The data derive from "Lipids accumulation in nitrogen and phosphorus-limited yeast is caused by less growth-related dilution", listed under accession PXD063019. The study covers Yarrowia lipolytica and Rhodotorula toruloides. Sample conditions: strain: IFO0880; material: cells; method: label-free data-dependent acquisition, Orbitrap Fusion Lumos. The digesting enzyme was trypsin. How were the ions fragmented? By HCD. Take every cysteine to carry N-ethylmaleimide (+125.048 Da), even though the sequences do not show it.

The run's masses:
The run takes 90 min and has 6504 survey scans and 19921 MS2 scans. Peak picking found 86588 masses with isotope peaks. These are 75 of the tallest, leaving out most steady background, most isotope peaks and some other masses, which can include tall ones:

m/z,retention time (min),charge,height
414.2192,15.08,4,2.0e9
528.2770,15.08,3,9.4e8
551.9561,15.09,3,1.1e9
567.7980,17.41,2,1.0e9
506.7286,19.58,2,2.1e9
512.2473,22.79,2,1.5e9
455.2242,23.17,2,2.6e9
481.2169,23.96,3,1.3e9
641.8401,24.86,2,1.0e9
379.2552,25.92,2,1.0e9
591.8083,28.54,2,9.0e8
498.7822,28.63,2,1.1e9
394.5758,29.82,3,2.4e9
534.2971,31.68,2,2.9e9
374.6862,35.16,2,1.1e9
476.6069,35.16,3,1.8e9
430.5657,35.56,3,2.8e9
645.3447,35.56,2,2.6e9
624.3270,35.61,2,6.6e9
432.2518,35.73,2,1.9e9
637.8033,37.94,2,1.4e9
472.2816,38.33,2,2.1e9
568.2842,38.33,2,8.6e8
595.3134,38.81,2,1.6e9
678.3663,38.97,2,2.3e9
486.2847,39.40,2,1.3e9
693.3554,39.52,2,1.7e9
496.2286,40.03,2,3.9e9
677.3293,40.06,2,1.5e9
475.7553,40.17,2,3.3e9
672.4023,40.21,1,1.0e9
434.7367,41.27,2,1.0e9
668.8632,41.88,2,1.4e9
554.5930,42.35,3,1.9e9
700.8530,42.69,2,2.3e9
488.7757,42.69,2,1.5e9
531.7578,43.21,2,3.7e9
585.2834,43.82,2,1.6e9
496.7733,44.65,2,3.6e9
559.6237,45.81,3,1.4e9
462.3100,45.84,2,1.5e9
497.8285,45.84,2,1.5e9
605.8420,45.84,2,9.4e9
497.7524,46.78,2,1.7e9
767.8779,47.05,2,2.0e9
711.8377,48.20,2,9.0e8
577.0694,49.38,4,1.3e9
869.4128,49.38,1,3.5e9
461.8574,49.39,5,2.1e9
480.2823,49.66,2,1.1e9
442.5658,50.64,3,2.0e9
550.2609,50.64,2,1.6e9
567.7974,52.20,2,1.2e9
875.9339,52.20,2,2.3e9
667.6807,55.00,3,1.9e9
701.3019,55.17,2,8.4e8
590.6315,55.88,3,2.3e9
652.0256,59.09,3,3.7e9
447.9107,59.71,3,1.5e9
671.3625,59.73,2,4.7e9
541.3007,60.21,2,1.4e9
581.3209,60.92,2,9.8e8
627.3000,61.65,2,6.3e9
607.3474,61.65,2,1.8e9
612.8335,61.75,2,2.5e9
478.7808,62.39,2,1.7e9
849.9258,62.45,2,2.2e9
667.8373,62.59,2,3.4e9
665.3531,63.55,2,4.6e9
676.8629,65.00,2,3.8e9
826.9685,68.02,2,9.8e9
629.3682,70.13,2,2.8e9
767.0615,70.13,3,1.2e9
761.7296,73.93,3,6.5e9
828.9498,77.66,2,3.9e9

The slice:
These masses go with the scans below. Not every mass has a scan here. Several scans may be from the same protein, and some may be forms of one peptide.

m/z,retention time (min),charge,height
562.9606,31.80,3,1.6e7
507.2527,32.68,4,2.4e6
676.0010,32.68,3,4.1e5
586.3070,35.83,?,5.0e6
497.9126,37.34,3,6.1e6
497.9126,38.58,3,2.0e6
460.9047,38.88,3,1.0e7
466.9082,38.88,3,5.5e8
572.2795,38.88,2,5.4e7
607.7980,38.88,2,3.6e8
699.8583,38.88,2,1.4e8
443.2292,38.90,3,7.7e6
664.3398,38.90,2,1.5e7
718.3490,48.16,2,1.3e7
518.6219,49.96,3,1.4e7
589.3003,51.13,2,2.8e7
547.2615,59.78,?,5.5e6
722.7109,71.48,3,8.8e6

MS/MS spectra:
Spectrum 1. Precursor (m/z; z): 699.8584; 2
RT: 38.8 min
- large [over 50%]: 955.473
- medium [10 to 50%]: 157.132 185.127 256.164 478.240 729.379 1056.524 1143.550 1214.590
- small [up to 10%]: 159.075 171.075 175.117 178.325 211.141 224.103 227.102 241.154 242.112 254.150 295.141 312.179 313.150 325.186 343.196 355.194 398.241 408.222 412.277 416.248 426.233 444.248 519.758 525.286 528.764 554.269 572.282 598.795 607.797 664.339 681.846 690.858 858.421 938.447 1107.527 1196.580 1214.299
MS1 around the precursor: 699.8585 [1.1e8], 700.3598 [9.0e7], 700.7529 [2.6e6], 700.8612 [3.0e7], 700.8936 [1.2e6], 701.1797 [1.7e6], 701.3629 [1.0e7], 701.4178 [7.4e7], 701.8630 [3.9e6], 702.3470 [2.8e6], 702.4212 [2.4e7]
Sequences that fit:
* AIASTPEGFNVHR (99%)
Peak assignments: 955.473 y8; 478.240 y8++; 1214.590 y11; 185.127 b2; 157.132 a2; 1143.550 y10; 256.164 b3; 729.379 y6; 1056.524 y9; 607.797 y11++; 426.233 b5-H2O; 528.764 y9++; 175.117 y1; 858.421 y7; 519.758 y9-H2O++; 312.179 y2; 325.186 b4-H2O; 572.282 y10++; 938.447 y8-NH3; 343.196 b4; 416.248 a5; 690.858 precursor-H2O++; 525.286 y4; 1196.580 y11-H2O; 227.102 int(PE); 444.248 b5; 598.795 y11-H2O++; 664.339 y12++; 159.075 int(AS)

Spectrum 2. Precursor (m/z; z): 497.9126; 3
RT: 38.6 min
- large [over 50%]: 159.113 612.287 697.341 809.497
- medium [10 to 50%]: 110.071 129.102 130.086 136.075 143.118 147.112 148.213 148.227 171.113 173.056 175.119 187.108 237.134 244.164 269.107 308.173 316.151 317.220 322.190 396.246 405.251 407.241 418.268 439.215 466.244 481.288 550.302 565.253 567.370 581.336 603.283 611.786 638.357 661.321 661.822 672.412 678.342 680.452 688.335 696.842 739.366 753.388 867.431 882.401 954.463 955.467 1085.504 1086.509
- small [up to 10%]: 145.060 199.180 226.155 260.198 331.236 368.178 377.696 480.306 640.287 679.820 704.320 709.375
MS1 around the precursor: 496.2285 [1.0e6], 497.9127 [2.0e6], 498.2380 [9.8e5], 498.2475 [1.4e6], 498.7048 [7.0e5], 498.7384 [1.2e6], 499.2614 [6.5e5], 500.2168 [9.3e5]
Sequences that fit:
* VAVHMSGGDGYTGIK (99%)
Peak assignments: 159.113 y3++; 308.173 int(AVH); 143.118 a2; 147.112 y1; 418.268 y4; 638.357 y6; 110.071 immonium H; 954.463 y10; 696.842 y14++; 171.113 b2; 136.075 immonium Y; 1085.504 y11; 611.786 y12++; 867.431 y9; 753.388 y7; 407.241 b4; 581.336 y5; 688.335 y14-NH3++; 317.220 y3; 130.086 y1-NH3; 739.366 b8; 661.321 y13++; 603.283 y12-NH3++; 439.215 int(AVHM); 260.198 y2; 368.178 int(VHM)

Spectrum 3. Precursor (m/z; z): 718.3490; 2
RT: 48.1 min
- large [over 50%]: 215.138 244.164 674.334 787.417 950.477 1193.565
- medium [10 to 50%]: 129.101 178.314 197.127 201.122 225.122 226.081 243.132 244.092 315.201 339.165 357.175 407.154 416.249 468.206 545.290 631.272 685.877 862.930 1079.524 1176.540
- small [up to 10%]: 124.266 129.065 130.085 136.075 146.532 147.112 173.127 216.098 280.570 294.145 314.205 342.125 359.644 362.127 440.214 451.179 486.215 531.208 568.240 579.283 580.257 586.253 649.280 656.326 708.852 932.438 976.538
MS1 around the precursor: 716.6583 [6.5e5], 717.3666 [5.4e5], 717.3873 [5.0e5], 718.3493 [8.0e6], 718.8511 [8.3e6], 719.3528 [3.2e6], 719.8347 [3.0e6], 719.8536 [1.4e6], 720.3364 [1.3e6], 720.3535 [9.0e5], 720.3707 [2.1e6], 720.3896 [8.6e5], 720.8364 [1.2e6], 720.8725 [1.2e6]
Sequences that fit:
* EINEYIEETAPK (99%)
Peak assignments: 787.417 y7; 1193.565 y10; 215.138 a2; 950.477 y8; 674.334 y6; 244.164 y2; 1079.524 y9; 244.092 int(NE); 339.165 b3-H2O; 468.206 b4-H2O; 545.290 y5; 225.122 b2-H2O; 416.249 y4; 315.201 y3; 243.132 b2; 407.154 int(NEY); 226.081 int(NE-H2O); 631.272 b5-H2O; 357.175 b3; 1176.540 y10-NH3; 129.101 y1-H2O; 136.075 immonium Y; 656.326 y6-H2O; 649.280 b5; 486.215 b4; 147.112 y1; 130.085 y1-NH3; 216.098 int(NE-CO)

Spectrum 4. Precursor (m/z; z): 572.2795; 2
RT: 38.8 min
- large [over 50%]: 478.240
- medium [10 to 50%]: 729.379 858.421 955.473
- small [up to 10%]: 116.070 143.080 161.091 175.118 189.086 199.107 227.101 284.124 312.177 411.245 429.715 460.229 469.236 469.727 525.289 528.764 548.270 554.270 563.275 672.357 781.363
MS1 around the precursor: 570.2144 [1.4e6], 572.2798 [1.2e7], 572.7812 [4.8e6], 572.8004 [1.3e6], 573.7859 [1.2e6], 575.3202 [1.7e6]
Relative to scan 1, the neutral mass is about 255.16 Da lighter. The two peak together, so the shorter may have broken off the longer in the ion source. Recurring here: that scan's y1, y2, y4, y6, y7, y8, y8++ and y9++. Shifted by that mass: scan 1's b5 to 189.086 (b2 here).
Sequences that fit:
* STPEGFNVHR (99%)
Peak assignments: 478.240 y8++; 955.473 y8; 729.379 y6; 858.421 y7; 227.101 int(PE); 161.091 a2; 189.086 b2; 199.107 int(TP); 563.275 precursor-H2O++; 175.118 y1; 525.289 y4; 312.177 y2; 469.727 y8-NH3++; 672.357 y5; 469.236 y8-H2O++; 528.764 y9++; 429.715 y7++; 284.124 int(PEG); 411.245 y3

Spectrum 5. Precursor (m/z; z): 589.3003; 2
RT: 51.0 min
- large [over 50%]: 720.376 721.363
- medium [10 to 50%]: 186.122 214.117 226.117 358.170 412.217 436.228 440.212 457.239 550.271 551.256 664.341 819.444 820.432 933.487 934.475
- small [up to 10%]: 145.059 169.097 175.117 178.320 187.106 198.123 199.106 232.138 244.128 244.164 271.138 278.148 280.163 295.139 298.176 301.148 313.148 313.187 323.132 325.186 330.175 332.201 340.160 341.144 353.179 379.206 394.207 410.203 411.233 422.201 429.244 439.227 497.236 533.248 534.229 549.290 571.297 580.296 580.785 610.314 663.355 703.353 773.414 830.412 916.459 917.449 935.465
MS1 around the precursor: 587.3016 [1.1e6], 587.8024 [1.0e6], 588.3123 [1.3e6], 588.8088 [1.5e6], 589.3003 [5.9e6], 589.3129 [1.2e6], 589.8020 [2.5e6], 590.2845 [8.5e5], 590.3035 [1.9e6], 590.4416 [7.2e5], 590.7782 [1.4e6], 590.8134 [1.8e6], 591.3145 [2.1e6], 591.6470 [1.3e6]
Sequences that fit:
* GSVNVGIN[+0.9840]GFGR (95%)
Peak assignments: 721.363 y7; 551.256 y5; 934.475 y9; 214.117 int(VN); 436.228 y4; 820.432 y8; 226.117 b3-H2O; 440.212 b5-NH3; 358.170 b4; 664.341 y6; 457.239 b5; 186.122 int(VN-CO); 340.160 b4-H2O; 429.244 a5; 341.144 b4-NH3; 580.296 precursor-H2O++; 232.138 y2; 439.227 b5-H2O; 917.449 y9-NH3; 580.785 precursor-NH3++; 244.128 b3; 271.138 int(NVG); 497.236 b6-NH3; 301.148 int(SVN); 379.206 y3; 610.314 b7-NH3; 175.117 y1; 187.106 int(SV); 330.175 a4; 534.229 y5-NH3; 313.187 int(VNV); 145.059 b2; 169.097 int(SV-H2O)

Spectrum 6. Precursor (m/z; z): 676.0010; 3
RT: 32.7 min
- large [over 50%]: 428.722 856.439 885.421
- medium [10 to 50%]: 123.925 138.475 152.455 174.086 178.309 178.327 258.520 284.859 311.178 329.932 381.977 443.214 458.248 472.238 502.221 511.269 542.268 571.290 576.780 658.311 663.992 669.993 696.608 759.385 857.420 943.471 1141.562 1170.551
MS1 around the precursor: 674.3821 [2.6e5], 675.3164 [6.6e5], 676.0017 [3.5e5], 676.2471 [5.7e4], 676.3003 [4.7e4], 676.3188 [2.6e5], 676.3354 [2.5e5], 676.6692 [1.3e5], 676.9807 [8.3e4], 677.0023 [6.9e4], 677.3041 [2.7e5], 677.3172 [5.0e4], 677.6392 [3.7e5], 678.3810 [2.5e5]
Sequences that fit:
* APSRPASMSPTSPTFAQHR (90%)
Peak assignments: 856.439 y7; 428.722 y7++; 885.421 b9; 943.471 y8; 857.420 a9; 472.238 y8++; 669.993 precursor-H2O+++; 511.269 y4; 759.385 y6; 1170.551 b12; 571.290 y10++; 542.268 b11++; 1141.562 y10; 576.780 b12-H2O++; 443.214 b9++

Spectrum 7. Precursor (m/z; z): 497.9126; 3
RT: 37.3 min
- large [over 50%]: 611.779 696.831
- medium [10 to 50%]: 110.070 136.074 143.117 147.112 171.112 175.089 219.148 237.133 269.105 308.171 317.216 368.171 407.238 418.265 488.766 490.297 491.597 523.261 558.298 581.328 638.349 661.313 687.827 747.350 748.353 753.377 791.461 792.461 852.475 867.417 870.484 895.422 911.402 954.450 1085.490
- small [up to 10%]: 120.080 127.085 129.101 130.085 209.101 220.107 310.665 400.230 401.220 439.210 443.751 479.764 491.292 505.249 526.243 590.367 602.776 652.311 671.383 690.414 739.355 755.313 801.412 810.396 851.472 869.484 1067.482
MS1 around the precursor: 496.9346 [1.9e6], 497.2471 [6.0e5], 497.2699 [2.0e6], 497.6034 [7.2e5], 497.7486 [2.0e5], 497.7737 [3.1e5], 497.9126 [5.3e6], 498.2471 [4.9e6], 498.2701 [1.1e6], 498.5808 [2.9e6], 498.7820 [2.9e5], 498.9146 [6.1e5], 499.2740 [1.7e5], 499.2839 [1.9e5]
Same precursor as scan 2. Shared peaks include that scan's y6, y7, y9, y10, y11, y12++, y13++ and y14++.
Sequences that fit:
* VAVHMSGGDGYTGIK (99%)
Peak assignments: 696.831 y14++; 611.779 y12++; 954.450 y10; 1085.490 y11; 638.349 y6; 661.313 y13++; 418.265 y4; 308.171 int(AVH); 143.117 a2; 867.417 y9; 110.070 immonium H; 136.074 immonium Y; 237.133 int(VH); 687.827 y14-H2O++; 911.402 b10; 147.112 y1; 171.112 b2; 753.377 y7; 317.216 y3; 581.328 y5; 407.238 b4; 368.171 int(VHM); 269.105 int(HM); 602.776 y12-H2O++; 129.101 y1-H2O; 1067.482 y11-H2O; 739.355 b8; 130.085 y1-NH3; 439.210 int(AVHM); 652.311 y13-H2O++; 810.396 y8

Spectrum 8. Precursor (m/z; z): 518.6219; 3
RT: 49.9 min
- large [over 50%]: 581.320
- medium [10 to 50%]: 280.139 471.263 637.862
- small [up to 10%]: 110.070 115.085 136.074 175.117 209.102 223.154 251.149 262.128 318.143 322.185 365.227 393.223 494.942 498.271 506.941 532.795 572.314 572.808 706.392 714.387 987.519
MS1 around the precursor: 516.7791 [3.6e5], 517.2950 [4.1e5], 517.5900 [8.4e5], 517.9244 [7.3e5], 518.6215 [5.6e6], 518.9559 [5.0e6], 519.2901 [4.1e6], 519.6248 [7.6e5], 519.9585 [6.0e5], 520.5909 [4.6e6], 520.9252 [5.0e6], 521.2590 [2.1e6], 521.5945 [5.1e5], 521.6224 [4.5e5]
Sequences that fit: no peptide assigned

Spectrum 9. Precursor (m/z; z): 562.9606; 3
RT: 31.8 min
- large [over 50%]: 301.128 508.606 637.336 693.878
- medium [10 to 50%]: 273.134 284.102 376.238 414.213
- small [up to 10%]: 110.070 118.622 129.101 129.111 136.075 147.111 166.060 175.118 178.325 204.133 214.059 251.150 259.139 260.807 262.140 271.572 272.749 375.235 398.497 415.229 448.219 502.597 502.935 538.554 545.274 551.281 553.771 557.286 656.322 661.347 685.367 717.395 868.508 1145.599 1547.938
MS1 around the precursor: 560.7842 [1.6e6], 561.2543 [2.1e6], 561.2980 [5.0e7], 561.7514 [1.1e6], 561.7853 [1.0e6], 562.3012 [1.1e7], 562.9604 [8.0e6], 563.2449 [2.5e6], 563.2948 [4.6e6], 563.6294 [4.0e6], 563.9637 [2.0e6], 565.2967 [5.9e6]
Sequences that fit:
* YHLGANYVRPTPNGK (99%)
Peak assignments: 693.878 y13++; 301.128 b2; 508.606 y14+++; 637.336 y12++; 414.213 b3; 273.134 a2; 685.367 b12++; 557.286 precursor-NH3+++; 110.070 immonium H; 415.229 y4; 204.133 y2; 136.075 immonium Y; 147.111 y1; 129.101 y1-H2O; 1145.599 y10; 868.508 y8; 656.322 b6; 251.150 int(HL); 448.219 int(ANYV)

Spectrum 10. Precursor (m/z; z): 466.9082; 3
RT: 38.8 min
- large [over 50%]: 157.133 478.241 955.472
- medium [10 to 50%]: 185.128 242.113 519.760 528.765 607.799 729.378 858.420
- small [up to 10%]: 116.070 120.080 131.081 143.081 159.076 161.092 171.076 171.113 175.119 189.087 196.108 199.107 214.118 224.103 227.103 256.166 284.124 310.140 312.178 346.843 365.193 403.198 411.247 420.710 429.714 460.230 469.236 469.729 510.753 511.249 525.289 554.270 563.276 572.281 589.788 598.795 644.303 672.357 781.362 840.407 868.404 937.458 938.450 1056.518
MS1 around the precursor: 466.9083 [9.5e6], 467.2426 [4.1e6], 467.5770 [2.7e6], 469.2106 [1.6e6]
The same neutral mass as scan 1, in a different charge state and at about the same time. The peaks in common include scan 1's y6, y7, y8, y8++, y9, y9++, y10++ and y11++.
Sequences that fit:
* AIASTPEGFNVHR (99%)
Peak assignments: 478.241 y8++; 157.133 a2; 955.472 y8; 729.378 y6; 185.128 b2; 519.760 y9-H2O++; 858.420 y7; 528.765 y9++; 607.799 y11++; 525.289 y4; 175.119 y1; 227.103 int(PE); 312.178 y2; 199.107 int(TP); 672.357 y5; 598.795 y11-H2O++; 572.281 y10++; 411.247 y3; 469.729 y8-NH3++; 256.166 b3; 429.714 y7++; 1056.518 y9; 420.710 y7-H2O++; 120.080 immonium F; 469.236 y8-H2O++; 159.076 int(AS); 284.124 int(PEG); 171.076 int(ST-H2O); 938.450 y8-NH3; 365.193 y6++; 563.276 y10-H2O++; 840.407 y7-H2O; 161.092 int(ST-CO); 189.087 int(ST); 131.081 int(AS-CO); 937.458 y8-H2O; 214.118 int(NV); 644.303 int(PEGFNV); 171.113 int(TP-CO)

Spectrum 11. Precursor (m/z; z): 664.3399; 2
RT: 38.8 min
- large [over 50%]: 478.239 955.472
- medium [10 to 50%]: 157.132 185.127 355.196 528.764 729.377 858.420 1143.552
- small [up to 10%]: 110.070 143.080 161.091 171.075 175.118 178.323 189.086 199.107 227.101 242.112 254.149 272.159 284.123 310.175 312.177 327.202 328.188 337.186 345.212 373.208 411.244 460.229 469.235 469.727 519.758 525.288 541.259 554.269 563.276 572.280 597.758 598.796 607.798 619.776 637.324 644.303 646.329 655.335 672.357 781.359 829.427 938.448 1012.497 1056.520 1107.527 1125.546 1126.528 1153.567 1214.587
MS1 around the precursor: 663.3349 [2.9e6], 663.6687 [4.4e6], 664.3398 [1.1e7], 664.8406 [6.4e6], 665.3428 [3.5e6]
Against scan 1, the neutral mass is about 71.04 Da lighter. The two peak together, so the shorter may have broken off the longer in the ion source. The peaks in common include scan 1's y8, y8++, y9, y9++, y10, y10++, y11 and y11++. Moved by the same mass: that scan's b3 to 185.127 (b2 here), b4 to 272.159 (b3 here), b5 to 373.208 (b4 here).
Sequences that fit:
* IASTPEGFNVHR (99%)
Peak assignments: 955.472 y8; 478.239 y8++; 1143.552 y10; 185.127 b2; 729.377 y6; 157.132 a2; 355.196 b4-H2O; 528.764 y9++; 858.420 y7; 254.149 b3-H2O; 175.118 y1; 572.280 y10++; 607.798 y11++; 1056.520 y9; 272.159 b3; 1214.587 y11; 171.075 int(ST-H2O); 519.758 y9-H2O++; 312.177 y2; 525.288 y4; 655.335 precursor-H2O++; 563.276 y10-H2O++; 227.101 int(PE); 938.448 y8-NH3; 672.357 y5; 373.208 b4; 199.107 int(TP); 161.091 int(ST-CO); 189.086 int(ST); 1153.567 b11; 411.244 y3; 469.727 y8-NH3++; 110.070 immonium H; 644.303 int(PEGFNV); 469.235 y8-H2O++; 598.796 y11-H2O++; 345.212 a4; 1125.546 y10-H2O; 1126.528 y10-NH3; 284.123 int(PEG)

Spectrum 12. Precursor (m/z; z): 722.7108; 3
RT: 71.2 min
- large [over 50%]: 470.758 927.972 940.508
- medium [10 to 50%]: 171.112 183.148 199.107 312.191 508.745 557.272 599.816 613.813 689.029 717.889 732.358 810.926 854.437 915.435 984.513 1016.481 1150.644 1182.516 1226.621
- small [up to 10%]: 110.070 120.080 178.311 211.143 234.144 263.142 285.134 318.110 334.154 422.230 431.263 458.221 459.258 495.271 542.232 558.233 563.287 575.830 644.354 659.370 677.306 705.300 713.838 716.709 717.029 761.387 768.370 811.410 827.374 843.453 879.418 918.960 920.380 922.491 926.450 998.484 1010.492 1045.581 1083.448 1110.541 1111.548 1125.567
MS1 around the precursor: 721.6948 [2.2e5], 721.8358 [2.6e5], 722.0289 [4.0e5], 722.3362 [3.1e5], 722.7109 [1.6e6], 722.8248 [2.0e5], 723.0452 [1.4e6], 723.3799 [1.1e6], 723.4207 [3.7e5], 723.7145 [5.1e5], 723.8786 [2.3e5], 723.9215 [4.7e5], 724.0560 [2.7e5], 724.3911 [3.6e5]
Sequences that fit:
* TPIFSADFHPLPPSPASVASK (99%)
Peak assignments: 940.508 y10; 470.758 y10++; 927.972 y18++; 984.513 y19++; 613.813 b11++; 854.437 y17++; 1150.644 y12; 689.029 y20+++; 508.745 b9++; 1226.621 b11; 312.191 b3; 1016.481 b9; 199.107 b2; 171.112 a2; 557.272 b10++; 183.148 int(PI-CO); 717.889 y14++; 732.358 b7; 810.926 y16++; 211.143 int(PI); 843.453 y9; 459.258 b4; 879.418 b8; 659.370 y7; 716.709 precursor-H2O+++; 110.070 immonium H; 575.830 y12++; 234.144 y2; 285.134 int(FH); 918.960 y18-H2O++; 120.080 immonium F; 922.491 y10-H2O; 431.263 a4; 495.271 int(FHPL); 717.029 precursor-NH3+++; 644.354 y13++; 422.230 y9++

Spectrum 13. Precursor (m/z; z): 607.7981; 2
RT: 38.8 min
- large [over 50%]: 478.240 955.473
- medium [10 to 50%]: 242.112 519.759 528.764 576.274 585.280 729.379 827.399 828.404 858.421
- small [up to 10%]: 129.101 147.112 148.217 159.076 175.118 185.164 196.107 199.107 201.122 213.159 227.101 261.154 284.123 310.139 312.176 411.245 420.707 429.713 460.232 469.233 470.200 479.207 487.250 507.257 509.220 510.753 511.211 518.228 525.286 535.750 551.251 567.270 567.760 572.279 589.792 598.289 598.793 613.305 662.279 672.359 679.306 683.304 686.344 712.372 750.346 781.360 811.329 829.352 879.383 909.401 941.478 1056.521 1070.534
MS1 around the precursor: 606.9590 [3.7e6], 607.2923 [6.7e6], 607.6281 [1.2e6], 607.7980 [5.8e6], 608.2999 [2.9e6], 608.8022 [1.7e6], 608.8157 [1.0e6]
Compared with scan 4, this peptide measures about 71.04 Da heavier. The two peak together, so the shorter may have broken off the longer in the ion source. Recurring here: that scan's y4, y5, y6, y7, y7++, y8, y8++ and y9++.
Sequences that fit:
* ASTPEGFNVHR (99%)
Peak assignments: 478.240 y8++; 955.473 y8; 519.759 y9-H2O++; 729.379 y6; 528.764 y9++; 242.112 b3-H2O; 858.421 y7; 175.118 y1; 312.176 y2; 598.793 precursor-H2O++; 227.101 int(PE); 672.359 y5; 525.286 y4; 199.107 int(TP); 469.233 y8-H2O++; 411.245 y3; 1056.521 y9; 420.707 y7-H2O++; 429.713 y7++; 572.279 y10++; 159.076 b2; 284.123 int(PEG)

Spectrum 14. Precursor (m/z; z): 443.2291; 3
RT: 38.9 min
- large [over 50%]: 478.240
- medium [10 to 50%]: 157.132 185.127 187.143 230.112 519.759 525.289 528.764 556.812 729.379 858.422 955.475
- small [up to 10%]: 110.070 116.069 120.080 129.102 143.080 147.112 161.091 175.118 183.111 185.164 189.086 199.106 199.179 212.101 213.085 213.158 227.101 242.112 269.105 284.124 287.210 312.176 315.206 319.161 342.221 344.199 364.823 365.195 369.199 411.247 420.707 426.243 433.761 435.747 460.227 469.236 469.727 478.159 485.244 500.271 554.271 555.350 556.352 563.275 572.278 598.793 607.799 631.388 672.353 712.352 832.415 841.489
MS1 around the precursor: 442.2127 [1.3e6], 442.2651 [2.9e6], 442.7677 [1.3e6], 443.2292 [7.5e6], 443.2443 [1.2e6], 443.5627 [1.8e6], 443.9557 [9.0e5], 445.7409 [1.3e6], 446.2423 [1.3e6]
The same neutral mass as scan 11, at another charge and at about the same time. Shared peaks include scan 11's y5, y6, y7, y8, y8++, y9++, y10++ and y11++.
Sequences that fit:
* IASTPEGFNVHR (99%)
Peak assignments: 478.240 y8++; 955.475 y8; 729.379 y6; 858.422 y7; 157.132 a2; 185.127 b2; 528.764 y9++; 525.289 y4; 519.759 y9-H2O++; 175.118 y1; 199.106 int(TP); 312.176 y2; 227.101 int(PE); 110.070 immonium H; 120.080 immonium F; 607.799 y11++; 161.091 int(ST-CO); 411.247 y3; 672.353 y5; 189.086 int(ST); 572.278 y10++; 563.275 y10-H2O++; 420.707 y7-H2O++; 469.727 y8-NH3++; 469.236 y8-H2O++; 598.793 y11-H2O++; 284.124 int(PEG); 712.352 y6-NH3; 365.195 y6++

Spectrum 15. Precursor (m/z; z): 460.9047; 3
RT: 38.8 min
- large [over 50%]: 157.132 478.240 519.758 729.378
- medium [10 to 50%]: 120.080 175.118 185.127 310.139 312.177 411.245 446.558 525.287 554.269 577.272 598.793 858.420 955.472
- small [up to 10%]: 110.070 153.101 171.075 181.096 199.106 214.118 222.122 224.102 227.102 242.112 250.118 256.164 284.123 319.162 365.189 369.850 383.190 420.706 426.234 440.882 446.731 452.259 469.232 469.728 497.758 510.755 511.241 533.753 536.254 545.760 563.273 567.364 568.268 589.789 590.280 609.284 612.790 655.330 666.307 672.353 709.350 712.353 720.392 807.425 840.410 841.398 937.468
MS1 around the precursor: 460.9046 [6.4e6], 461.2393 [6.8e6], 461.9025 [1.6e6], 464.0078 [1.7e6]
Relative to scan 1, this peptide measures about 18.01 Da lighter. Shared peaks include that scan's b3, y1, y2, y4, y6, y7, y8 and y8++. Moved by the same mass, divided by the ion's charge: scan 1's b5 to 426.234, y9++ to 519.758, y10++ to 563.273, y11++ to 598.793, y12++ to 655.330.
Sequences that fit:
* AIAST[-18.0106]PEGFNVHR (85%)
* anything else (15%)
Peak assignments: 157.132 a2; 478.240 y8++; 519.758 y9++; 729.378 y6; 955.472 y8; 598.793 y11++; 858.420 y7; 525.287 y4; 554.269 y10-H2O++; 185.127 b2; 175.118 y1; 120.080 immonium F; 312.177 y2; 310.139 int(T[-18.0106]PE); 411.245 y3; 242.112 int(AST[-18.0106]); 672.353 y5; 227.102 int(PE); 171.075 int(ST[-18.0106]); 589.789 y11-H2O++; 214.118 int(NV); 469.728 y8-NH3++; 284.123 int(PEG); 365.189 y6++; 199.106 int(PE-CO); 510.755 y9-H2O++; 110.070 immonium H; 840.410 y7-H2O; 469.232 y8-H2O++; 224.102 int(AST[-18.0106]-H2O); 712.353 y6-NH3; 709.350 b8; 563.273 y10++; 511.241 y9-NH3++; 181.096 int(T[-18.0106]P); 841.398 y7-NH3; 426.234 b5; 590.280 y11-NH3++; 153.101 int(T[-18.0106]P-CO); 655.330 y12++; 420.706 y7-H2O++; 937.468 y8-H2O; 256.164 b3

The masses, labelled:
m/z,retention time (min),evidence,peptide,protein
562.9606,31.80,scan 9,YHLGANYVRPTPNGK,"2-oxoglutarate dehydrogenase, mitochondrial (A0A2T0A1L1)"
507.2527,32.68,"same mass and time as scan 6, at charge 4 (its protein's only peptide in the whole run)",APSRPASMSPTSPTFAQHR,Proteophosphoglycan ppg4 (A0A0K3CRV9) (rests on one peptide)
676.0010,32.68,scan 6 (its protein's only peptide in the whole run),APSRPASMSPTSPTFAQHR,Proteophosphoglycan ppg4 (A0A0K3CRV9) (rests on one peptide)
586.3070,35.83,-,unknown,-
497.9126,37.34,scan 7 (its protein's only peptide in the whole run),VAVHMSGGDGYTGIK,Very-long-chain (3R)-3-hydroxyacyl-CoA dehydratase (A0A511KMB8) (rests on one peptide)
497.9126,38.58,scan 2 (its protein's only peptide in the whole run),VAVHMSGGDGYTGIK,Very-long-chain (3R)-3-hydroxyacyl-CoA dehydratase (A0A511KMB8) (rests on one peptide)
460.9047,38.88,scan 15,AIAST[-18.0106]PEGFNVHR,"2-oxoglutarate dehydrogenase, mitochondrial (A0A2T0A1L1)"
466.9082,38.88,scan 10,AIASTPEGFNVHR,"2-oxoglutarate dehydrogenase, mitochondrial (A0A2T0A1L1)"
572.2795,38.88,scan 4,STPEGFNVHR,"2-oxoglutarate dehydrogenase, mitochondrial (A0A2T0A1L1)"
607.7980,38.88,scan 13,ASTPEGFNVHR,"2-oxoglutarate dehydrogenase, mitochondrial (A0A2T0A1L1)"
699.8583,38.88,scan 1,AIASTPEGFNVHR,"2-oxoglutarate dehydrogenase, mitochondrial (A0A2T0A1L1)"
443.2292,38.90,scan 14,IASTPEGFNVHR,"2-oxoglutarate dehydrogenase, mitochondrial (A0A2T0A1L1)"
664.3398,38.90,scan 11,IASTPEGFNVHR,"2-oxoglutarate dehydrogenase, mitochondrial (A0A2T0A1L1)"
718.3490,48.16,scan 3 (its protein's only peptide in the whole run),EINEYIEETAPK,Flavin-containing monooxygenase (A0A511KPX4) (rests on one peptide)
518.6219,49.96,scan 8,unknown,-
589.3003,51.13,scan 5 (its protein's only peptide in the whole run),GSVNVGIN[+0.9840]GFGR,Glyceraldehyde-3-phosphate dehydrogenase (A0A511KM39) (rests on one peptide)
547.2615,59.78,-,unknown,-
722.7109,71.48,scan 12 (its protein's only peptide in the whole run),TPIFSADFHPLPPSPASVASK,CAF1B/HIR1 beta-propeller domain-containing protein (A0A2T0A1S0) (rests on one peptide)

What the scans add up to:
- Scans 1, 4, 9, 10, 11, 13, 14 and 15: 5 peptides of 2-oxoglutarate dehydrogenase, mitochondrial (AAT19DRAFT_10007, A0A2T0A1L1). These scans cover residues 335-349 and 605-617 of its 1020 residues.